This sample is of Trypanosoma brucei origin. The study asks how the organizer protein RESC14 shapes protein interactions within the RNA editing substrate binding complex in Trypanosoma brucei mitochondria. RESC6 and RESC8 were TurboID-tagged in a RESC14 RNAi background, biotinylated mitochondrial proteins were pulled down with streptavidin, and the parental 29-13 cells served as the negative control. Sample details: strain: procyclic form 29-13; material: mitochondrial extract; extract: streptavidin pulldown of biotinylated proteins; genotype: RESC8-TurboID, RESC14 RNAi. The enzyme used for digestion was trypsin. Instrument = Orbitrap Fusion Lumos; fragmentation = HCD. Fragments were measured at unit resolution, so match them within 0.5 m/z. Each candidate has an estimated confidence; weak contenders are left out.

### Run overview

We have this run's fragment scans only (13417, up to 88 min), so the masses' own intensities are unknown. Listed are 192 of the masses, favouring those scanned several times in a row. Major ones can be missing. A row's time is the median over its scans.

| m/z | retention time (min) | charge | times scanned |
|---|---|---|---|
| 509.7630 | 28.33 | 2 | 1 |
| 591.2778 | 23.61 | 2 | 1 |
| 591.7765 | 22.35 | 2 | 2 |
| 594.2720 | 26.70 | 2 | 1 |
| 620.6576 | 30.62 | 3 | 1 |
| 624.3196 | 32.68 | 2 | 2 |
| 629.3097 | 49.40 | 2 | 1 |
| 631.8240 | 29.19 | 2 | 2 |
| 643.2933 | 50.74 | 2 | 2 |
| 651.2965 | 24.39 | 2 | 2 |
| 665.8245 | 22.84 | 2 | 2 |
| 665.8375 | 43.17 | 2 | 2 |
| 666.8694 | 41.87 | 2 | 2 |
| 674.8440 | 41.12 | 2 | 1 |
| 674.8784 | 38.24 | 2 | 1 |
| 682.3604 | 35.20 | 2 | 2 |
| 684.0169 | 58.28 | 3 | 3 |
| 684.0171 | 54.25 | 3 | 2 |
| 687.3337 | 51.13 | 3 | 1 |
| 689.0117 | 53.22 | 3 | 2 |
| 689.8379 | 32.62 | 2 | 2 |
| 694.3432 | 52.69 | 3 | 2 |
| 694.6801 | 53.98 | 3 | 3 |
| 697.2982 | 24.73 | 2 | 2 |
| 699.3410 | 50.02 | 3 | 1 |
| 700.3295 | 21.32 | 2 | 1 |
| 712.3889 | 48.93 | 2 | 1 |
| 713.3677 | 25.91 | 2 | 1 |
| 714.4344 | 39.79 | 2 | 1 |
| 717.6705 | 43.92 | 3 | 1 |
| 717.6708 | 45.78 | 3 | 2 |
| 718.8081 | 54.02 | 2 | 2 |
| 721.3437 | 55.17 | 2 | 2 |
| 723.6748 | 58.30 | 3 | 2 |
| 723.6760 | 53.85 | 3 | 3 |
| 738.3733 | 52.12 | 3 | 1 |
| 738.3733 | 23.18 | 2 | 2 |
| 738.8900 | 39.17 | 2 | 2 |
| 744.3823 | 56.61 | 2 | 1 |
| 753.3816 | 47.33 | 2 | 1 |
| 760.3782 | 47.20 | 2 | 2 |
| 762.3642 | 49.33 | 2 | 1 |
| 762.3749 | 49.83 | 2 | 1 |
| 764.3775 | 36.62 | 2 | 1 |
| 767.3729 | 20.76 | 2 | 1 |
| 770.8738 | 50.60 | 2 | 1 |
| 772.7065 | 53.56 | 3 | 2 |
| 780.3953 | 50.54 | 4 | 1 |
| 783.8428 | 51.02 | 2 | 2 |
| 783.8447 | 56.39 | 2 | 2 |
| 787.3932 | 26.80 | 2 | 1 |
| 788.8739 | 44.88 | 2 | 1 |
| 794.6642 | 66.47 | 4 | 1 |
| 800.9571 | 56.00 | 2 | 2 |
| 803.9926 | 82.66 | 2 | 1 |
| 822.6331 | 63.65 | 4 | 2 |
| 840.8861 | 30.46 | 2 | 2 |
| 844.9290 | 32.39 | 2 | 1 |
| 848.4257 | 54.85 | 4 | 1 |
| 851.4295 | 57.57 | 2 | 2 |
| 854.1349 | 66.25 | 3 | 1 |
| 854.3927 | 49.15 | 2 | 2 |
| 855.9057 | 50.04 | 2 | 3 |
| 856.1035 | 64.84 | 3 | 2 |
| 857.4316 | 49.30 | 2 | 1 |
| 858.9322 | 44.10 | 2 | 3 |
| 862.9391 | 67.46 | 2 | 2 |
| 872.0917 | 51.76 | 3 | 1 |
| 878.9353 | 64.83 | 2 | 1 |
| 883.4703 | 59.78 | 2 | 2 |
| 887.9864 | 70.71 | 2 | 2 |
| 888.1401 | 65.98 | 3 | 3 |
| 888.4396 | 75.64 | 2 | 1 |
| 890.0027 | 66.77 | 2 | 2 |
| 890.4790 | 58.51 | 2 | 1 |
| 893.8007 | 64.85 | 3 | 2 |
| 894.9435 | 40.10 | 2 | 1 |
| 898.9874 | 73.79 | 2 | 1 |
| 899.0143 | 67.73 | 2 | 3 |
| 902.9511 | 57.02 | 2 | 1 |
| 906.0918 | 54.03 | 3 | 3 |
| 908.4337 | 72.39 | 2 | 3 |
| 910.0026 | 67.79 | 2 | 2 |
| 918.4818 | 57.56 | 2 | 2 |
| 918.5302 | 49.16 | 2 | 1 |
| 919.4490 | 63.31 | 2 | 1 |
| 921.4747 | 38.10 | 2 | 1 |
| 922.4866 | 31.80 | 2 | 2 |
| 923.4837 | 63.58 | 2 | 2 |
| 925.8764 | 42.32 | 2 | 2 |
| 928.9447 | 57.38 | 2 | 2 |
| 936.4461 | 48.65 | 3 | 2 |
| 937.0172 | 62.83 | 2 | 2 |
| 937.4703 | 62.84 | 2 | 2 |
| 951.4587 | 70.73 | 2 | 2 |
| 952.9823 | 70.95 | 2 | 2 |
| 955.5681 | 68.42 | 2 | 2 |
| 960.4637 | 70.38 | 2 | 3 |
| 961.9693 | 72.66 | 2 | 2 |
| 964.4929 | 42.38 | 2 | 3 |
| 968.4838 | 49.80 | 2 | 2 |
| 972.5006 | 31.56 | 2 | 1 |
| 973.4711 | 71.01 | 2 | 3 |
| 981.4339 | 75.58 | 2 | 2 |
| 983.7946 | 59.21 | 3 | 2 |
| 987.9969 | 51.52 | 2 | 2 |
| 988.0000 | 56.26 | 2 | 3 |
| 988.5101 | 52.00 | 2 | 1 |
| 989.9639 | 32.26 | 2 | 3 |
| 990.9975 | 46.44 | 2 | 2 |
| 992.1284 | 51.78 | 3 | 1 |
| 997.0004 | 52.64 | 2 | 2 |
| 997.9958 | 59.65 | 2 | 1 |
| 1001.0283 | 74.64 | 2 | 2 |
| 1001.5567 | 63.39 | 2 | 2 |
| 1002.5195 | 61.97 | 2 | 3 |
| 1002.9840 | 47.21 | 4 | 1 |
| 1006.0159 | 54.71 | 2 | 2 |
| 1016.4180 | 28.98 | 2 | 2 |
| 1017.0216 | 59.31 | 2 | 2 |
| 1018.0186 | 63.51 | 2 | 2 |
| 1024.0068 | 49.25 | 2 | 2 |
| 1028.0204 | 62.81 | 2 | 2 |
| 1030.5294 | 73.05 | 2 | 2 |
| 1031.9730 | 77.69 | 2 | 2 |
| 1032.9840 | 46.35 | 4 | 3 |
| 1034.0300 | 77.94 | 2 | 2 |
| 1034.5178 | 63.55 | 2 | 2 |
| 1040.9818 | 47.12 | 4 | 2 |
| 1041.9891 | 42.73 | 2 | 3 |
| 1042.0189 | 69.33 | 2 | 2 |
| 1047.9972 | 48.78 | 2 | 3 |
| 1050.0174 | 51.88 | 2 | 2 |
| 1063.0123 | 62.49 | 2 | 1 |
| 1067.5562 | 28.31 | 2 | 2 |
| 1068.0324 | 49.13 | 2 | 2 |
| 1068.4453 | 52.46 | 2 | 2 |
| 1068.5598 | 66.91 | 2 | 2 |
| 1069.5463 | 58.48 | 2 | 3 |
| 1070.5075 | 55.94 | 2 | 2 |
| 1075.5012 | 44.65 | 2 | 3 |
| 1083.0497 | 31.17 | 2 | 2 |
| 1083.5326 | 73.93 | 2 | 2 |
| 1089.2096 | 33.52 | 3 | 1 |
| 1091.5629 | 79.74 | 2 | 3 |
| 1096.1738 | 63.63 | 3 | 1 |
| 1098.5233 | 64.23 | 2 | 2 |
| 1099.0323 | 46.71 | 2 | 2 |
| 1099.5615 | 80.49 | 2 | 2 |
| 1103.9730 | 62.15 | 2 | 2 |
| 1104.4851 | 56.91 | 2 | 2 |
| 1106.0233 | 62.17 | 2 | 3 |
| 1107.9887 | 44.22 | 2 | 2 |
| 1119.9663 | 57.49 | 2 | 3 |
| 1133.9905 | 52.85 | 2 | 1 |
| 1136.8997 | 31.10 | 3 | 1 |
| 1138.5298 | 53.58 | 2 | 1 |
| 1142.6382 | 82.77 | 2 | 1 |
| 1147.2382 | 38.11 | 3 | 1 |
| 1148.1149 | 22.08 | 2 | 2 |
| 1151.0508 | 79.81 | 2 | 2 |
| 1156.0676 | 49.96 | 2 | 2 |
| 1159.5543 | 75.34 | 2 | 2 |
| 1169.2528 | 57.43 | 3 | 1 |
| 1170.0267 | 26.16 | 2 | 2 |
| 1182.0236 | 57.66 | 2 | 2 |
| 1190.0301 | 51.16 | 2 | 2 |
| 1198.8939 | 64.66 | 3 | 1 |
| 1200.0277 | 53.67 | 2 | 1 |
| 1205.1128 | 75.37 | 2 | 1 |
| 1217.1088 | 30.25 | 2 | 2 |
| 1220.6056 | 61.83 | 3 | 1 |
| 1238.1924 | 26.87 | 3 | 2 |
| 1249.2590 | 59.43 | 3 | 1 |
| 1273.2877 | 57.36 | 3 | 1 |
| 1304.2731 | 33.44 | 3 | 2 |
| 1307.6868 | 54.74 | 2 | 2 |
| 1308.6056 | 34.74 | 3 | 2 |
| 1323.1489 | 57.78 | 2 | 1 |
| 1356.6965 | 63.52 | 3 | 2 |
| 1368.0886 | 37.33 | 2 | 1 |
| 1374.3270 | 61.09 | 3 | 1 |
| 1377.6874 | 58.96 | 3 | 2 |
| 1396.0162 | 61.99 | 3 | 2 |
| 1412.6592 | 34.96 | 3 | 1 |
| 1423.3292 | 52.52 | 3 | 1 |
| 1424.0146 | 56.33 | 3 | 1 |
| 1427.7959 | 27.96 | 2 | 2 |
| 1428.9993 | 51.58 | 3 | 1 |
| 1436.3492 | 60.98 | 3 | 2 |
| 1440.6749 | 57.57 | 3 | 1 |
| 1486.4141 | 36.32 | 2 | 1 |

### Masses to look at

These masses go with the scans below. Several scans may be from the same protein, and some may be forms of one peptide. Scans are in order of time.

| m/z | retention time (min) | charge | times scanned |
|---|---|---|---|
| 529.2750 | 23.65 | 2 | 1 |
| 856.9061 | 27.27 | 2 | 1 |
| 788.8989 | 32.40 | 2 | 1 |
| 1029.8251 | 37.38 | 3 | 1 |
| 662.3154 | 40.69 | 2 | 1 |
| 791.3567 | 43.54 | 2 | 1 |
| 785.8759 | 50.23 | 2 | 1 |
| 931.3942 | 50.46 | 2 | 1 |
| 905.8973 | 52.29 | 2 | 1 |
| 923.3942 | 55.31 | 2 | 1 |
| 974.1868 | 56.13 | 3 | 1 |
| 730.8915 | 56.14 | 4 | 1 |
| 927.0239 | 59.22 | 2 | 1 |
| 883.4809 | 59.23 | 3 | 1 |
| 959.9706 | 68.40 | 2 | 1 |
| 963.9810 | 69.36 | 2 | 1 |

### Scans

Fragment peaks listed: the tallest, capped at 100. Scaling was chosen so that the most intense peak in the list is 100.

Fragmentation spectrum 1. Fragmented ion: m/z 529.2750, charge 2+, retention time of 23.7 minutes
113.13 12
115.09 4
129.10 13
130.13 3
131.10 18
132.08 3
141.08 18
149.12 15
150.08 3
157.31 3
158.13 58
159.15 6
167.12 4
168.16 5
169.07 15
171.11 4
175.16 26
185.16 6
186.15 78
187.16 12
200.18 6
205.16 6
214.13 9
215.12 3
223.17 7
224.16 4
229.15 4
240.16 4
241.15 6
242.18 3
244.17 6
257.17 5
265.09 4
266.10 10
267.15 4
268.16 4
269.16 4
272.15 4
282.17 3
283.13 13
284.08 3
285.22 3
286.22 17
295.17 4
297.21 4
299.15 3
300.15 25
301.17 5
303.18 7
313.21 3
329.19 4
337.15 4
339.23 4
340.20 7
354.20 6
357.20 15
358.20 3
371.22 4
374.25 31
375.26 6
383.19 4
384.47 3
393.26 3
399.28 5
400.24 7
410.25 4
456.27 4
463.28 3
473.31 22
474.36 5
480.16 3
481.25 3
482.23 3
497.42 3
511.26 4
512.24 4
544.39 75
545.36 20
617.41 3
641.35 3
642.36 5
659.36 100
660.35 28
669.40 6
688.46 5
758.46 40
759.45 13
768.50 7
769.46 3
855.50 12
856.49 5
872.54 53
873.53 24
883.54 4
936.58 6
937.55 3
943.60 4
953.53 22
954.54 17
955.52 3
Interpretation: NANVDAVAQR (99%)
Source protein: G domain-containing protein (Tb11.03.0660, Q387K3)
Ion assignments: y1 at 175.16, y2 at 303.18, y3 at 374.25, y4 at 473.31, y5 at 544.39, y6 at 659.36, y7 at 758.46, y8 at 872.54, y9 at 943.60, b2 at 186.15, b3 at 300.15, b4 at 399.28, b9 at 883.54, y2-17 at 286.22, y3-17 at 357.20, y4-17 at 456.27, y6-18 at 641.35, y6-17 at 642.36, b2-18 at 168.16, b2-17 at 169.07, b3-18 at 282.17, b3-17 at 283.13, a2 at 158.13, a3 at 272.15, a4 at 371.22, y8-17 or a9 at 855.50, y3-17 iso1 at 358.20, y3 iso1 at 375.26, y4 iso1 at 474.36, y5 iso1 at 545.36, y6 iso1 at 660.35, y7 iso1 at 759.45, y8 iso1 at 873.53

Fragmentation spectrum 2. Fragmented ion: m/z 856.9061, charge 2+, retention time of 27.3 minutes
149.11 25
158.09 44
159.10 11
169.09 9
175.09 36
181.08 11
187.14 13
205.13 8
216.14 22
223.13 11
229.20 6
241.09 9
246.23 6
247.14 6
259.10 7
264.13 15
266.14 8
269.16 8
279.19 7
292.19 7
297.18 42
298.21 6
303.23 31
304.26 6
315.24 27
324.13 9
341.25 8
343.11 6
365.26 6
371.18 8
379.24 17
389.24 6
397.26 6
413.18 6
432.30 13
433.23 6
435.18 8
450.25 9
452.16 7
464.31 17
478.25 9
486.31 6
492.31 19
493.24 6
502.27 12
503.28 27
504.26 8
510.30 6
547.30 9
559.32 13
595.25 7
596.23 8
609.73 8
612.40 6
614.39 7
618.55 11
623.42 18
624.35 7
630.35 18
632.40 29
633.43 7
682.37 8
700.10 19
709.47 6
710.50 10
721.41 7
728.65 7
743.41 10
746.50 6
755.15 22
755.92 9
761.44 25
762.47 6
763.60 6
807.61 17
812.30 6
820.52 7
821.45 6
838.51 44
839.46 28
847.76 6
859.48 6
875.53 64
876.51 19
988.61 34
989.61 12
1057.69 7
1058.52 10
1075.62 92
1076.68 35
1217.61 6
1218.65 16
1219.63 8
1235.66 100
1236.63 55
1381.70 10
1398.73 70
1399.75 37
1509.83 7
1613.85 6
Interpretation: VSQYC[Carbamidomethyl]SLNEEAEKR (99%)
Source protein: Uncharacterized protein (Tb05.3C6.60, Q582F0)
Ion assignments: y1 at 175.09, y2 at 303.23, y3 at 432.30, y4 at 503.28, y5 at 632.40, y6 at 761.44, y7 at 875.53, y8 at 988.61, y9 at 1075.62, y10 at 1235.66, y10^2+ at 618.55, y11 at 1398.73, y11^2+ at 700.10, y13 at 1613.85, y13^2+ at 807.61, b2 at 187.14, b3 at 315.24, b4 at 478.25, b7 at 838.51, y4-17 at 486.31, y5-18 at 614.39, y6-18 at 743.41, y9-18 at 1057.69, y9-17 at 1058.52, y10-18 at 1217.61, y10-17 at 1218.65, y11-17 at 1381.70, y12-17 at 1509.83, y12-18^2+ at 755.15, b2-18 at 169.09, b3-18 at 297.18, b7-18 at 820.52, a4 at 450.25, y4 iso1 at 504.26, y5 iso1 at 633.43, y6 iso1 at 762.47, b7 iso1 at 839.46, y7 iso1 at 876.51, y8 iso1 at 989.61, y9 iso1 at 1076.68, y10-17 iso1 at 1219.63, y10 iso1 at 1236.63, y11 iso1 at 1399.75

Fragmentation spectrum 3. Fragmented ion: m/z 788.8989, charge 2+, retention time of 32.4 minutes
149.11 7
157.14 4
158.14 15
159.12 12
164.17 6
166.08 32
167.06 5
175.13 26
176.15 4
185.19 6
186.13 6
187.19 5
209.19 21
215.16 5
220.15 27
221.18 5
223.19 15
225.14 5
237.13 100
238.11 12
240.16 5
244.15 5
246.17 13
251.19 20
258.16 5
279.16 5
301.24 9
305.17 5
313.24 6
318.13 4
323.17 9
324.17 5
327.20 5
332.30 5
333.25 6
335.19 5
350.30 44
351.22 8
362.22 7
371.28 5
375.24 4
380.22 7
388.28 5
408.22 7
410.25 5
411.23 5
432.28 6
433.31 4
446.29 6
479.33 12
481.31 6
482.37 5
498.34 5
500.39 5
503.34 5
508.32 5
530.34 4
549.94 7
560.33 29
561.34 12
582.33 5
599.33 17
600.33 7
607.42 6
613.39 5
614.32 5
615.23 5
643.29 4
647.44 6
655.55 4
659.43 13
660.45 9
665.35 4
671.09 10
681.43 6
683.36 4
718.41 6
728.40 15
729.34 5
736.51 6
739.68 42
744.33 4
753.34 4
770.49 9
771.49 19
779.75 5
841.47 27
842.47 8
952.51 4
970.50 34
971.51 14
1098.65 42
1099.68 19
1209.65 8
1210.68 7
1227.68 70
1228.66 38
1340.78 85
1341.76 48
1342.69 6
Interpretation: VHLEKEIETYC[Carbamidomethyl]R (99%)
Ion assignments: y1 at 175.13, y2 at 335.19, y3 at 498.34, y4 at 599.33, y5 at 728.40, y6 at 841.47, y7 at 970.50, y8 at 1098.65, y9 at 1227.68, y10 at 1340.78, y10^2+ at 671.09, y11^2+ at 739.68, b2 at 237.13, b3 at 350.30, b4 at 479.33, b5 at 607.42, b6 at 736.51, y1-18 at 157.14, y1-17 at 158.14, y3-17 at 481.31, y4-17 at 582.33, y7-18 at 952.51, y9-18 at 1209.65, b2-17 at 220.15, b3-18 at 332.30, b6-18 at 718.41, a2 at 209.19, b3 iso1 at 351.22, y4 iso1 at 600.33, y5 iso1 at 729.34, y6 iso1 at 842.47, y7 iso1 at 971.51, y8 iso1 at 1099.68, y9 iso1 at 1228.66, y10 iso1 at 1341.76

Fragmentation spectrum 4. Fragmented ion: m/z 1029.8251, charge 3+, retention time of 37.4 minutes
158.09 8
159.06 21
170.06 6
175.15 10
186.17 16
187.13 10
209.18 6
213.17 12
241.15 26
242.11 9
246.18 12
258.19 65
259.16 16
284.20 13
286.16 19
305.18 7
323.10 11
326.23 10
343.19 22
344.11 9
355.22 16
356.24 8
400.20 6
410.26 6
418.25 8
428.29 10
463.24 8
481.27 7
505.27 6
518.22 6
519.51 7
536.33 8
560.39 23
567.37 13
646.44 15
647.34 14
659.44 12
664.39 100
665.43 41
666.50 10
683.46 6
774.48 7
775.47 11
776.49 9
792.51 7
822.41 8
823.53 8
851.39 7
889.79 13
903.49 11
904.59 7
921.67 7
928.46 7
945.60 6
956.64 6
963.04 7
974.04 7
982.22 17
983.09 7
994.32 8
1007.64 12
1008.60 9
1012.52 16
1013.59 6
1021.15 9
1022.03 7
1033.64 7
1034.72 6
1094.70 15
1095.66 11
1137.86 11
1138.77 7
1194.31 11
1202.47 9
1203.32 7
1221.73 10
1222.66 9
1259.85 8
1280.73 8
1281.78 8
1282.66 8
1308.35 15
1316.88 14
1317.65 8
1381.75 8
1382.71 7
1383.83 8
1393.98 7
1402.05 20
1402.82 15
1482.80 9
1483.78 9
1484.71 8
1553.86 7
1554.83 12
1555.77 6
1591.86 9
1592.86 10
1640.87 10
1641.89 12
Interpretation: WVGLNDESNSGSHINQQSTLQQPPDAHK (99%)
Source protein: G domain-containing protein (Tb11.03.0660, Q387K3)
Ion assignments: y2 at 284.20, y3 at 355.22, y5 at 567.37, y6 at 664.39, y7 at 792.51, y9 at 1033.64, y11 at 1221.73, y14 at 1591.86, y16^2+ at 921.67, y21^2+ at 1137.86, y22^2+ at 1202.47, y23^2+ at 1259.85, y24^2+ at 1316.88, b2 at 286.16, b3 at 343.19, y6-18 at 646.44, y7-18 at 774.48, y7-17 at 775.47, y8-17 at 903.49, a2 at 258.19, a4 at 428.29, imm(W) at 159.06, y6 iso1 at 665.43, y8-17 iso1 at 904.59, y11 iso1 at 1222.66

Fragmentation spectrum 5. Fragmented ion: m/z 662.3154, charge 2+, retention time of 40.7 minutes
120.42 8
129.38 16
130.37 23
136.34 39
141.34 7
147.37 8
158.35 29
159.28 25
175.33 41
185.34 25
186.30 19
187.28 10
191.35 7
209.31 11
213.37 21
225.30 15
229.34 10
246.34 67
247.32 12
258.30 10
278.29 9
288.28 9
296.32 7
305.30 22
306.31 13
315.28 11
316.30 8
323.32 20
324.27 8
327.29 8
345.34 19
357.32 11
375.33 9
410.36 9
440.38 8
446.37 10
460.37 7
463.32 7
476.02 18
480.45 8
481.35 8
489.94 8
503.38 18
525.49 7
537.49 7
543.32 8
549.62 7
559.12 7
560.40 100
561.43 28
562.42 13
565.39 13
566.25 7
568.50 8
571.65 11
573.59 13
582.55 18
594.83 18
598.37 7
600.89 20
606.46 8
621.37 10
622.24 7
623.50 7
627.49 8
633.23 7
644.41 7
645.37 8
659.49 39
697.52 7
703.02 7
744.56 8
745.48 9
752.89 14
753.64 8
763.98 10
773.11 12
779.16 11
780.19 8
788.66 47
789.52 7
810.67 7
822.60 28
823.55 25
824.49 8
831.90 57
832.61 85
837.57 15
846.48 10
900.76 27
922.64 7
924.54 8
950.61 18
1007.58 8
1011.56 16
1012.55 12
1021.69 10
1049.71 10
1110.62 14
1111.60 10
Interpretation: unidentified

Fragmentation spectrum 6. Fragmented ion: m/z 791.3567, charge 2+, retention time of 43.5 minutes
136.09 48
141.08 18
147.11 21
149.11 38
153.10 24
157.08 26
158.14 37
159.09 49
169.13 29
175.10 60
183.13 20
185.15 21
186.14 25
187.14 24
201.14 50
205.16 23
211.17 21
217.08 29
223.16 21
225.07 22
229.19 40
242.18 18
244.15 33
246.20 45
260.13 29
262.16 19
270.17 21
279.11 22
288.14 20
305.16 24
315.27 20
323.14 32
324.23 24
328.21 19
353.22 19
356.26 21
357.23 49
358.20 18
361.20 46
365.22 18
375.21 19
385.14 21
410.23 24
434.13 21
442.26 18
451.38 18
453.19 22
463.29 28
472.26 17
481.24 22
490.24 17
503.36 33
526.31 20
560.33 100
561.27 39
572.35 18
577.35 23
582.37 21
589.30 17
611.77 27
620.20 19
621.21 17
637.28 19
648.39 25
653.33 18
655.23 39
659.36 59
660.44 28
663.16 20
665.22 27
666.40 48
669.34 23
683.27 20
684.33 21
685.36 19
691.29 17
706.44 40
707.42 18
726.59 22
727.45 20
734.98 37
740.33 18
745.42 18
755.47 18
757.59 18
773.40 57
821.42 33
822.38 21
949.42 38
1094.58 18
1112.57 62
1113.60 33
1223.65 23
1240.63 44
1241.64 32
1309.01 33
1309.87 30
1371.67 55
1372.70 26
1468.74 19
Interpretation: IPMQYQDESEWR (99%)
Source protein: Uncharacterized protein (Tb05.27M3.440, Q57Z63)
Ion assignments: y1 at 175.10, y2 at 361.20, y3 at 490.24, y4 at 577.35, y5 at 706.44, y6 at 821.42, y7 at 949.42, y8 at 1112.57, y9 at 1240.63, y10 at 1371.67, y11 at 1468.74, y11^2+ at 734.98, b2 at 211.17, y4-17 at 560.33, a4 at 442.26, imm(Y) at 136.09, imm(W) at 159.09, y4-17 iso1 at 561.27, y5 iso1 at 707.42, y6 iso1 at 822.38, y8 iso1 at 1113.60, y9 iso1 at 1241.64, y10 iso1 at 1372.70

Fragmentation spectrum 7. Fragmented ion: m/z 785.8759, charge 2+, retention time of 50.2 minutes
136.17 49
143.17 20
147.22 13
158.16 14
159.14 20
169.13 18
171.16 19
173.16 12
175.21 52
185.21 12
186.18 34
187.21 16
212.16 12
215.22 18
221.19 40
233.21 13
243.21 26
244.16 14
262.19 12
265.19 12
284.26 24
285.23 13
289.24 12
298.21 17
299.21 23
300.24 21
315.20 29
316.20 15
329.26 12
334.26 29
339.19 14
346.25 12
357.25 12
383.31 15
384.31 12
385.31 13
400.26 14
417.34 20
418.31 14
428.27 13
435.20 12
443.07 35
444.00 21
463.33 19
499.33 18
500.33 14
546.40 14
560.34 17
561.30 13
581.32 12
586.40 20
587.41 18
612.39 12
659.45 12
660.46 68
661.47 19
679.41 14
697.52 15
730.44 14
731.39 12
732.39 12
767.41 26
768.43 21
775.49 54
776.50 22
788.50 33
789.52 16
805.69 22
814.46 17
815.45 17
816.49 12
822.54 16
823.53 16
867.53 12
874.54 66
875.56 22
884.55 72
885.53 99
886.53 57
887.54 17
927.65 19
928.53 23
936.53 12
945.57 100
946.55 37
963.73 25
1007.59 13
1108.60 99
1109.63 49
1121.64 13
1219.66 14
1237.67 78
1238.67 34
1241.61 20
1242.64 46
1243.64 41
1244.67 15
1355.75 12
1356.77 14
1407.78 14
Interpretation: YGIEYAVDNELER (99%)
Source protein: Uncharacterized protein (Tb05.3C6.60, Q582F0)
Ion assignments: y1 at 175.21, y3 at 417.34, y4 at 546.40, y5 at 660.46, y6 at 775.49, y7 at 874.54, y8 at 945.57, y9 at 1108.60, y10 at 1237.67, y12 at 1407.78, b2 at 221.19, b3 at 334.26, b4 at 463.33, b6 at 697.52, y1-17 at 158.16, y8-17 at 928.53, y10-18 at 1219.66, b6-18 at 679.41, b9-18 at 1007.59, y5 iso1 at 661.47, y6 iso1 at 776.50, y7 iso1 at 875.56, y8 iso1 at 946.55, y9 iso1 at 1109.63, y10 iso1 at 1238.67

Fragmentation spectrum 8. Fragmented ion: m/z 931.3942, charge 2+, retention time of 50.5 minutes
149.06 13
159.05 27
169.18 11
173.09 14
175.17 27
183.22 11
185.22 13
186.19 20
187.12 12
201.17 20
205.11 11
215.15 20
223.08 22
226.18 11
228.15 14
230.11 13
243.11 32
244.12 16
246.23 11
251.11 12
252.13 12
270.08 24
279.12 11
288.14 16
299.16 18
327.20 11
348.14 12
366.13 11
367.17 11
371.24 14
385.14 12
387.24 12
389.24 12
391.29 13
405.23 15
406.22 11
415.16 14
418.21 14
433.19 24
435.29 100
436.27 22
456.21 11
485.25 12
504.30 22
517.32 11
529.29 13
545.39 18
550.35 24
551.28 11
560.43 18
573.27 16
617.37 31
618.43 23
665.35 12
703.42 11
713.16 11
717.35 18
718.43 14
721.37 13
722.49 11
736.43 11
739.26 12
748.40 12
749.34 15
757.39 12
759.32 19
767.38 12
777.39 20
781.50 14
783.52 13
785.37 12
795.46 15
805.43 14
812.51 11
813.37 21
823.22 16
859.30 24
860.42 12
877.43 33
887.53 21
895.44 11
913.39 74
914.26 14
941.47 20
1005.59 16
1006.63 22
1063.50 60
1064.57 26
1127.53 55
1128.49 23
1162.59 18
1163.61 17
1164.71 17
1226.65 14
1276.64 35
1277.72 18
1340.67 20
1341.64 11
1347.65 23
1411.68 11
Interpretation: EASYANVWEM[Oxidation]DDPYR (99%)
Source protein: Uncharacterized protein (Tb09.211.2430, Q38DR3)
Ion assignments: y1 at 175.17, y3 at 435.29, y4 at 550.35, y5 at 665.35, y6 at 812.51, y7 at 941.47, y8 at 1127.53, y9 at 1226.65, y10 at 1340.67, y11 at 1411.68, b2 at 201.17, b3 at 288.14, b2-18 at 183.22, b4-18 at 433.19, b5-18 at 504.30, b7-18 at 717.35, a2 at 173.09, imm(W) at 159.05, y3 iso1 at 436.27, y4 iso1 at 551.28, y8 iso1 at 1128.49, y10 iso1 at 1341.64

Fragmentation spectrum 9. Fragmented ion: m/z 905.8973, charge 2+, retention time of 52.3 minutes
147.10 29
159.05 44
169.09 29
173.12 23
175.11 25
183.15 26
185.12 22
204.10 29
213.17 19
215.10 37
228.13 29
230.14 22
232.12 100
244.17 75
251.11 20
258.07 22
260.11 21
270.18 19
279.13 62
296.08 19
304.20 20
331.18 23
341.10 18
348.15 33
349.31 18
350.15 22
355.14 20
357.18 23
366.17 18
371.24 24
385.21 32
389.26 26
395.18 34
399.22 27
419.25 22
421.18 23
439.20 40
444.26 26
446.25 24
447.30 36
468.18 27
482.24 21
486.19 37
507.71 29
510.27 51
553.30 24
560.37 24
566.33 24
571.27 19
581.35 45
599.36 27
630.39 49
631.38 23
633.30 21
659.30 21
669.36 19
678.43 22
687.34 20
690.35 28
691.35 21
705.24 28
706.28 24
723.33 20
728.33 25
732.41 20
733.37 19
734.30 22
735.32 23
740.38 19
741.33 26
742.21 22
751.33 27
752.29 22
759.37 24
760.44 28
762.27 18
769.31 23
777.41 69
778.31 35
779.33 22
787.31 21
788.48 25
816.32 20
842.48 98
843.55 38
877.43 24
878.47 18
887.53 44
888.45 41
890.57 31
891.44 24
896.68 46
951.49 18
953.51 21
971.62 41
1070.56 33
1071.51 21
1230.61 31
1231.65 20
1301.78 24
Interpretation: AC[Carbamidomethyl]YDAC[Carbamidomethyl]VEPDWSLPK (99%)
Source protein: Uncharacterized protein (Tb09.211.2430, Q38DR3)
Ion assignments: y1 at 147.10, y2 at 244.17, y3 at 357.18, y4 at 444.26, y5 at 630.39, y7 at 842.48, y8 at 971.62, y8^2+ at 486.19, y9 at 1070.56, y10 at 1230.61, y11 at 1301.78, b2 at 232.12, b3 at 395.18, b4 at 510.27, b5 at 581.35, b6 at 741.33, y8-18 at 953.51, b6-18 at 723.33, a2 at 204.10, a4 at 482.24, a5 at 553.30, precursor-18^2+ at 896.68, imm(W) at 159.05, y5 iso1 at 631.38, y7 iso1 at 843.55, y9 iso1 at 1071.51, y10 iso1 at 1231.65

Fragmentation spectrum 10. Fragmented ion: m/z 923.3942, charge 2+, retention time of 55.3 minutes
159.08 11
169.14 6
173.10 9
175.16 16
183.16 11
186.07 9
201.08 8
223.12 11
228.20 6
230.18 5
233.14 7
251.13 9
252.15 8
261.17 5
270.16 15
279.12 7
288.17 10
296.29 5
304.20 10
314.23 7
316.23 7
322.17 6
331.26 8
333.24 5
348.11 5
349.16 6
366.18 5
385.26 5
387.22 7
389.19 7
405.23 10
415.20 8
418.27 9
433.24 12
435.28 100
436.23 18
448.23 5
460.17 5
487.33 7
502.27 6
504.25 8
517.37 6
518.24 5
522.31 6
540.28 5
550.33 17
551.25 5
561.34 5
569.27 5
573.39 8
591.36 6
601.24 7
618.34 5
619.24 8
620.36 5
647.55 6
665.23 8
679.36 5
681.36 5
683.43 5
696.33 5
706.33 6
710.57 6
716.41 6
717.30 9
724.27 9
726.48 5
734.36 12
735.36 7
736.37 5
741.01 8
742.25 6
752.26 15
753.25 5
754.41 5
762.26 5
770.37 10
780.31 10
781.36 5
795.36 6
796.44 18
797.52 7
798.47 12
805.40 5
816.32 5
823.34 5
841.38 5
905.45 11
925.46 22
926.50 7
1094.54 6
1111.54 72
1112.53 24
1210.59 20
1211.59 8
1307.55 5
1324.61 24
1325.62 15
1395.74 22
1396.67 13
Compared with scan 8, the neutral mass is about 16.00 Da lighter. Shared peaks include that scan's b2, b3, y1, y3, y4 and y5. Moved by the same mass: scan 8's y6 to 796.44, y7 to 925.46, y8 to 1111.54, y9 to 1210.59, y10 to 1324.61.
Interpretation: EASYANVWEMDDPYR (99%)
Source protein: Uncharacterized protein (Tb09.211.2430, Q38DR3)
Ion assignments: y1 at 175.16, y3 at 435.28, y4 at 550.33, y5 at 665.23, y6 at 796.44, y7 at 925.46, y8 at 1111.54, y9 at 1210.59, y10 at 1324.61, y11 at 1395.74, b2 at 201.08, b3 at 288.17, b5 at 522.31, b7 at 735.36, y3-17 at 418.27, y8-17 at 1094.54, y10-17 at 1307.55, b2-18 at 183.16, b3-18 at 270.16, b4-18 at 433.24, b5-18 at 504.25, b6-18 at 618.34, b6-17 at 619.24, b7-18 at 717.30, a2 at 173.10, imm(W) at 159.08, y3 iso1 at 436.23, y4 iso1 at 551.25, y6 iso1 at 797.52, y7 iso1 at 926.50, y8 iso1 at 1112.53, y9 iso1 at 1211.59, y10 iso1 at 1325.62, y11 iso1 at 1396.67

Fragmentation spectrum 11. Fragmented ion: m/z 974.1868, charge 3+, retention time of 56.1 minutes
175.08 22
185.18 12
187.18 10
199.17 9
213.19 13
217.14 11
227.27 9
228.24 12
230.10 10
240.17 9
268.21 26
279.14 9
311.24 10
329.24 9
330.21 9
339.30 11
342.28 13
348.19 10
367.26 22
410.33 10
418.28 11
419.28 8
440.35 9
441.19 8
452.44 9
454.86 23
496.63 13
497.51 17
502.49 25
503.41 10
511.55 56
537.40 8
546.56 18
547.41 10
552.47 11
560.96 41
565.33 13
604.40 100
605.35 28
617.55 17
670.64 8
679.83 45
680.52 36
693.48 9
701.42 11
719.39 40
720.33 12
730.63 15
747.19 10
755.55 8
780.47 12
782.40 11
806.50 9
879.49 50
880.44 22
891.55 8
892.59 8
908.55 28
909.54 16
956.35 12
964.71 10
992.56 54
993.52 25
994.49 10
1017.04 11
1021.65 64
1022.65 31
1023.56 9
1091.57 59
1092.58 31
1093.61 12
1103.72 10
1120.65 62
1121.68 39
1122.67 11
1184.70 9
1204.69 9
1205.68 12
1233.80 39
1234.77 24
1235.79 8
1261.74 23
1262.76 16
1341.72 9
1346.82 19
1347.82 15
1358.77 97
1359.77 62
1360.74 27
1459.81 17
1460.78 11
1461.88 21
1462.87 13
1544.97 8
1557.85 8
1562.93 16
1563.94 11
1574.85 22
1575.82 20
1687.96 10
Interpretation: GVATVHNTQLVLLDTPGIVIC[Carbamidomethyl]N[Deamidated]GEKDR (95%)
Source protein: G domain-containing protein (Tb11.03.0660, Q387K3)
Ion assignments: y1 at 175.08, y3 at 418.28, y5 at 604.40, y6 at 719.39, y7 at 879.49, y7^2+ at 440.35, y8 at 992.56, y9 at 1091.57, y9^2+ at 546.56, y10 at 1204.69, y11 at 1261.74, y12 at 1358.77, y13 at 1459.81, y13^2+ at 730.63, y14 at 1574.85, y15 at 1687.96, b3 at 228.24, b4 at 329.24, b6 at 565.33, b8 at 780.47, b9 at 908.55, b9^2+ at 454.86, b10^2+ at 511.55, b11 at 1120.65, b11^2+ at 560.96, b12 at 1233.80, b12^2+ at 617.55, b13 at 1346.82, b14 at 1461.88, b15 at 1562.93, y6-18 at 701.42, y12-17 at 1341.72, y14-17 at 1557.85, b4-18 at 311.24, b5-18 at 410.33, b9-17 at 891.55, b11-17 at 1103.72, b15-18 at 1544.97, b19-18^2+ at 956.35, a6 at 537.40, b10 or b20^2+ at 1021.65, y5 iso1 at 605.35, y6 iso1 at 720.33, y7 iso1 at 880.44, b9 iso1 at 909.54, y8 iso1 at 993.52, y9 iso1 at 1092.58, b12 iso1 at 1234.77, y11 iso1 at 1262.76, b13 iso1 at 1347.82, y12 iso1 at 1359.77, y13 iso1 at 1460.78, b14 iso1 at 1462.87, b15 iso1 at 1563.94, y14 iso1 at 1575.82

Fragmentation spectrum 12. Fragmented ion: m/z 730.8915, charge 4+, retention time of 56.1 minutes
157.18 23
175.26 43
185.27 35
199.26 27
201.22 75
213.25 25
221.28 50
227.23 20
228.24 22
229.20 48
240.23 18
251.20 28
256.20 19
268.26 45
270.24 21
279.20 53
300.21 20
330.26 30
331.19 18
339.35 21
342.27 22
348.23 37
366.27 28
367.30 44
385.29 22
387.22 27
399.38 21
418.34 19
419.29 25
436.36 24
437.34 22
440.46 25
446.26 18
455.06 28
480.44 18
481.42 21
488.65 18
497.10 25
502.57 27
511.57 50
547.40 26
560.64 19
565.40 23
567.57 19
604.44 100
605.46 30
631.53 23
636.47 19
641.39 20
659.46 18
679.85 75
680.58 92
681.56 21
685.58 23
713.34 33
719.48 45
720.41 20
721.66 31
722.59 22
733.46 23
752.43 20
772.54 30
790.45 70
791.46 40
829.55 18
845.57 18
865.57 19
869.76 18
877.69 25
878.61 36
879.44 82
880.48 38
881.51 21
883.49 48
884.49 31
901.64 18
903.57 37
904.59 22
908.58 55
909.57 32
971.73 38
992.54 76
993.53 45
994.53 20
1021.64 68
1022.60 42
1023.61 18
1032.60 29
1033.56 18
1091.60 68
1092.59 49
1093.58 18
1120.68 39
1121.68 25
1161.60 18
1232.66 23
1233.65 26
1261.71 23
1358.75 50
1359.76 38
The same neutral mass as scan 11, at another charge and at about the same time. Recurring here: that scan's y5, y6, y7, y7^2+, y8, y9, y11 and y12.
Interpretation: GVATVHNTQLVLLDTPGIVIC[Carbamidomethyl]N[Deamidated]GEKDR (90%)
Source protein: G domain-containing protein (Tb11.03.0660, Q387K3)
Ion assignments: y1 at 175.26, y3 at 418.34, y4 at 547.40, y5 at 604.44, y6 at 719.48, y7 at 879.44, y7^2+ at 440.46, y8 at 992.54, y9 at 1091.60, y11 at 1261.71, y11^2+ at 631.53, y12 at 1358.75, b2 at 157.18, b3 at 228.24, b6 at 565.40, b9 at 908.58, b9^2+ at 455.06, b10^2+ at 511.57, b11 at 1120.68, b10 or b20^2+ at 1021.64, y5 iso1 at 605.46, y6 iso1 at 720.41, y7 iso1 at 880.48, b9 iso1 at 909.57, y8 iso1 at 993.53, y9 iso1 at 1092.59, y12 iso1 at 1359.76

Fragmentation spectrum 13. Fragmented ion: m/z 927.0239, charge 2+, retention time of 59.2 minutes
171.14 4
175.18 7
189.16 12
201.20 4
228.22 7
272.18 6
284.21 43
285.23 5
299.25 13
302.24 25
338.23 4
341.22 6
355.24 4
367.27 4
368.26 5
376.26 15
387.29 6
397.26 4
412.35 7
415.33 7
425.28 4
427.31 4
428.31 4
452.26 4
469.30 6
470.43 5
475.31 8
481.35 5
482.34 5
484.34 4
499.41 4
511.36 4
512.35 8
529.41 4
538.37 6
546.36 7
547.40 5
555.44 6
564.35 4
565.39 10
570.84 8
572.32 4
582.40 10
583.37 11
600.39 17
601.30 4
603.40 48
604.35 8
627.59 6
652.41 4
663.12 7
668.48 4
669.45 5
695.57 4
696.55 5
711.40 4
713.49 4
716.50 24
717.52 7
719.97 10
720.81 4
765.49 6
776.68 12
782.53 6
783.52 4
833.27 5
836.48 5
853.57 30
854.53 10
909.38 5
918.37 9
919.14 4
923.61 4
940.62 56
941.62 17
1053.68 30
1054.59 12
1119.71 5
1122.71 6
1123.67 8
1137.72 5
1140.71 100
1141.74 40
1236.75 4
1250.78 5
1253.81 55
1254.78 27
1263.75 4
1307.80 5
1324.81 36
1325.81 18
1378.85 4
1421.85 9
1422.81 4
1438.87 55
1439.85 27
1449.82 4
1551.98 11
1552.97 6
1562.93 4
Interpretation: TSLLNALSLSHIGAVSNR (99%)
Source protein: G domain-containing protein (Tb11.03.0660, Q387K3)
Ion assignments: y1 at 175.18, y3 at 376.26, y4 at 475.31, y5 at 546.36, y6 at 603.40, y7 at 716.50, y8 at 853.57, y9 at 940.62, y10 at 1053.68, y11 at 1140.71, y12 at 1253.81, y13 at 1324.81, y14 at 1438.87, y14^2+ at 719.97, y15 at 1551.98, y15^2+ at 776.68, b2 at 189.16, b3 at 302.24, b4 at 415.33, b6 at 600.39, b7 at 713.49, b11 at 1137.72, b12 at 1250.78, b14 at 1378.85, y2-17 at 272.18, y8-17 at 836.48, y9-17 at 923.61, y11-18 at 1122.71, y11-17 at 1123.67, y12-17 at 1236.75, y14-17 at 1421.85, b2-18 at 171.14, b3-18 at 284.21, b4-18 at 397.26, b5-18 at 511.36, b5-17 at 512.35, b6-18 at 582.40, b6-17 at 583.37, b7-18 at 695.57, b7-17 at 696.55, b8-18 at 782.53, b11-18 at 1119.71, a4 at 387.29, precursor-18^2+ at 918.37, b6 iso1 at 601.30, y6 iso1 at 604.35, y7 iso1 at 717.52, y8 iso1 at 854.53, y9 iso1 at 941.62, y10 iso1 at 1054.59, y11 iso1 at 1141.74, y12 iso1 at 1254.78, y13 iso1 at 1325.81, y14-17 iso1 at 1422.81, y14 iso1 at 1439.85, y15 iso1 at 1552.97

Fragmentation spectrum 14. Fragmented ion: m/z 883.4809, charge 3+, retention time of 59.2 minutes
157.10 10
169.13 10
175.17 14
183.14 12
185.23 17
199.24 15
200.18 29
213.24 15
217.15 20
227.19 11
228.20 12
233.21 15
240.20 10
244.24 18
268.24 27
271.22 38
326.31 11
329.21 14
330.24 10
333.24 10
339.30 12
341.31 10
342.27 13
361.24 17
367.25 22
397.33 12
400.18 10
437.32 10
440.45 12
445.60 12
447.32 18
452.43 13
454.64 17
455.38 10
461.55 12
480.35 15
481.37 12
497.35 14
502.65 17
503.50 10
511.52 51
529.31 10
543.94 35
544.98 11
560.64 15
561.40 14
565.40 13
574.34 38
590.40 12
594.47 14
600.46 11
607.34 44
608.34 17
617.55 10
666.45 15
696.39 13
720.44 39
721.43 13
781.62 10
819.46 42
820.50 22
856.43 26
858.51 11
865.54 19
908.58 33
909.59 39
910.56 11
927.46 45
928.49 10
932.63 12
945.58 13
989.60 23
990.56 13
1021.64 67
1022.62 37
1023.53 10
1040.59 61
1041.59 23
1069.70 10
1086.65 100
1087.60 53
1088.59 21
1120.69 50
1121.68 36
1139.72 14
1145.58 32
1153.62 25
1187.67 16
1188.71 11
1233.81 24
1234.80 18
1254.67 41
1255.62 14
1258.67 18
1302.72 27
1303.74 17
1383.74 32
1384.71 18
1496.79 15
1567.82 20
Against scan 12, this peptide measures about 272.12 Da lighter. Recurring here: that scan's b2, b3, b6, b9, b10^2+ and b11. Moved by the same mass: scan 12's y6 to 447.32 (y4 here), y7 to 607.34 (y5 here), y8 to 720.44 (y6 here), y9 to 819.46 (y7 here), y11 to 989.60 (y9 here).
Interpretation: GVATVHNTQLVLLDTPGIVIC[Carbamidomethyl]NGEK (99%)
Source protein: G domain-containing protein (Tb11.03.0660, Q387K3)
Ion assignments: y3 at 333.24, y4 at 447.32, y5 at 607.34, y6 at 720.44, y7 at 819.46, y8 at 932.63, y9 at 989.60, y10 at 1086.65, y10^2+ at 543.94, y11 at 1187.67, y11^2+ at 594.47, y12 at 1302.72, b2 at 157.10, b3 at 228.20, b4 at 329.21, b6 at 565.40, b9 at 908.58, b10^2+ at 511.52, b11 at 1120.69, b12 at 1233.81, b12^2+ at 617.55, a3 at 200.18, b10 or b20^2+ at 1021.64, y5 iso1 at 608.34, y6 iso1 at 721.43, y7 iso1 at 820.50, y9 iso1 at 990.56, y10 iso1 at 1087.60, b11 iso1 at 1121.68, y11 iso1 at 1188.71, b12 iso1 at 1234.80, y12 iso1 at 1303.74

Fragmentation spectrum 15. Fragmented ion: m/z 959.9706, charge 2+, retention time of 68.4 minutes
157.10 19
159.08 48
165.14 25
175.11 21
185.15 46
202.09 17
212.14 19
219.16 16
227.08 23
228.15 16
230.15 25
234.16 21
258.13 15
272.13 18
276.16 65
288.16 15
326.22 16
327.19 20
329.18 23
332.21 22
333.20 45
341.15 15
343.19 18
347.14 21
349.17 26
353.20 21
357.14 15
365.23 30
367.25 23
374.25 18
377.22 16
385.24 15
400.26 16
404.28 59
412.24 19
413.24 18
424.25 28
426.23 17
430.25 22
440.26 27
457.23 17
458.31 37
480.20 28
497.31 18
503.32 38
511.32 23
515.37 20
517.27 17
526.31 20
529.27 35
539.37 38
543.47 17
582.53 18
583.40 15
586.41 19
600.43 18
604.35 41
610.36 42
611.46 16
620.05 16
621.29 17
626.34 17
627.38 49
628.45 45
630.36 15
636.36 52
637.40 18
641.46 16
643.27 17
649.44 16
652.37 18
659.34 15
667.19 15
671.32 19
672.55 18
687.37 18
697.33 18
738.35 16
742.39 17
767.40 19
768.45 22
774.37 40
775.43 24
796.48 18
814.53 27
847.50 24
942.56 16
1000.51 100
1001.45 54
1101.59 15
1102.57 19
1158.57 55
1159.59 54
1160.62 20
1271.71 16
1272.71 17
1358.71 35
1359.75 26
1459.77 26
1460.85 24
Interpretation: IAFQTSLGTPEFFDMSK (99%)
Source protein: Uncharacterized protein (Tb09.211.2430, Q38DR3)
Ion assignments: y2 at 234.16, y3 at 365.23, y4 at 480.20, y5 at 627.38, y6 at 774.37, y8 at 1000.51, y9 at 1101.59, y10 at 1158.57, y11 at 1271.71, y11^2+ at 636.36, y12 at 1358.71, y13 at 1459.77, b2 at 185.15, b3 at 332.21, b6-18 at 630.36, a2 at 157.10, y6 iso1 at 775.43, y8 iso1 at 1001.45, y12 iso1 at 1359.75, y13 iso1 at 1460.85

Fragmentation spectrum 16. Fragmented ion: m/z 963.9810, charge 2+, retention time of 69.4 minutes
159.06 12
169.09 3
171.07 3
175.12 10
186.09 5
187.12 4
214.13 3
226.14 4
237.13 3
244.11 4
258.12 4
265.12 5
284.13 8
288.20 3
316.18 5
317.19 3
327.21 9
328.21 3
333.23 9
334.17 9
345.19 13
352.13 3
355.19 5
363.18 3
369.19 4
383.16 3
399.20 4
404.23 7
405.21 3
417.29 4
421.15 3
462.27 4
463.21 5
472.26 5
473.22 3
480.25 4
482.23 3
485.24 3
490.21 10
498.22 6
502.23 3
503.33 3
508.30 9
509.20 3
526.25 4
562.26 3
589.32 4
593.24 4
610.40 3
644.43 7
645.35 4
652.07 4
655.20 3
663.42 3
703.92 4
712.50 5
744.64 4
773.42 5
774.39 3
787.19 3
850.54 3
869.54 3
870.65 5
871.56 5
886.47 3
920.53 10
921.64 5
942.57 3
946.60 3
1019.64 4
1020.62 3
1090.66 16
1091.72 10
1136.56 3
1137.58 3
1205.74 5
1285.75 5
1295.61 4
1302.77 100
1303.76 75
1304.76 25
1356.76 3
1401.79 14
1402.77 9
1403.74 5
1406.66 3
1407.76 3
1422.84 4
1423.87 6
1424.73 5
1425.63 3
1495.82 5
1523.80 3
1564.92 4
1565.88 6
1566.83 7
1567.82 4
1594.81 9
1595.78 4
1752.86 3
Interpretation: SSSTYVPDAVFENLIER (99%)
Source protein: Paraflagellar rod component (25N14.185, Q586J7)
Ion assignments: y3 at 417.29, y5 at 644.43, y6 at 773.42, y7 at 920.53, y8 at 1019.64, y9 at 1090.66, y10 at 1205.74, y11 at 1302.77, y12 at 1401.79, y13 at 1564.92, b4 at 363.18, b5 at 526.25, y3-18 at 399.20, y11-17 at 1285.75, b3-18 at 244.11, b4-18 at 345.19, b5-18 at 508.30, b11-18 at 1136.56, a5 at 498.22, b2 or y1 at 175.12, b5-18 iso1 at 509.20, y5 iso1 at 645.35, y6 iso1 at 774.39, y7 iso1 at 921.64, y8 iso1 at 1020.62, y9 iso1 at 1091.72, y11 iso1 at 1303.76, y12 iso1 at 1402.77

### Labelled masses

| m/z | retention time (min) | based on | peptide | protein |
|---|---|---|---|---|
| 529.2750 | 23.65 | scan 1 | NANVDAVAQR | G domain-containing protein (Q387K3) |
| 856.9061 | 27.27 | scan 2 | VSQYC[Carbamidomethyl]SLNEEAEKR | Tb05.3C6.60 |
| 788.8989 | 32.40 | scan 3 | VHLEKEIETYC[Carbamidomethyl]R | - |
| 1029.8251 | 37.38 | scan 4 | WVGLNDESNSGSHINQQSTLQQPPDAHK | G domain-containing protein (Q387K3) |
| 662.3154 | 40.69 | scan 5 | unlabelled | - |
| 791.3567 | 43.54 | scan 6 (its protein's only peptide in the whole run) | IPMQYQDESEWR | Tb05.27M3.440 (rests on one peptide) |
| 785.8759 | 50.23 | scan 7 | YGIEYAVDNELER | Tb05.3C6.60 |
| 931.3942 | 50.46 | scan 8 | EASYANVWEM[Oxidation]DDPYR | Uncharacterized protein (Q38DR3) |
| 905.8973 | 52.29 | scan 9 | AC[Carbamidomethyl]YDAC[Carbamidomethyl]VEPDWSLPK | Uncharacterized protein (Q38DR3) |
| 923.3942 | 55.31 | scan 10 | EASYANVWEMDDPYR | Uncharacterized protein (Q38DR3) |
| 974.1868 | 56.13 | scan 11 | GVATVHNTQLVLLDTPGIVIC[Carbamidomethyl]N[Deamidated]GEKDR | G domain-containing protein (Q387K3) |
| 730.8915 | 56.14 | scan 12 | GVATVHNTQLVLLDTPGIVIC[Carbamidomethyl]N[Deamidated]GEKDR | G domain-containing protein (Q387K3) |
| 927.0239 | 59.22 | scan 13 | TSLLNALSLSHIGAVSNR | G domain-containing protein (Q387K3) |
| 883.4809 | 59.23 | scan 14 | GVATVHNTQLVLLDTPGIVIC[Carbamidomethyl]NGEK | G domain-containing protein (Q387K3) |
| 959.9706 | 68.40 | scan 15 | IAFQTSLGTPEFFDMSK | Uncharacterized protein (Q38DR3) |
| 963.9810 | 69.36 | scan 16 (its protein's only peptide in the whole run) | SSSTYVPDAVFENLIER | 25N14.185 (rests on one peptide) |

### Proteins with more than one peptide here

- Scans 1, 4, 11, 12, 13 and 14: 5 peptides of G domain-containing protein (Tb11.03.0660, Q387K3). These scans cover residues 31-40, 65-92, 106-123 and 133-159 of its 382 residues.
- Scans 2 and 7: 2 peptides of Uncharacterized protein (Tb05.3C6.60, Q582F0). These scans cover residues 204-216 and 272-285 of its 529 residues.
- Scans 8, 9, 10 and 15: 3 peptides of Uncharacterized protein (Tb09.211.2430, Q38DR3). These scans cover residues 235-251, 309-323 and 370-384 of its 602 residues.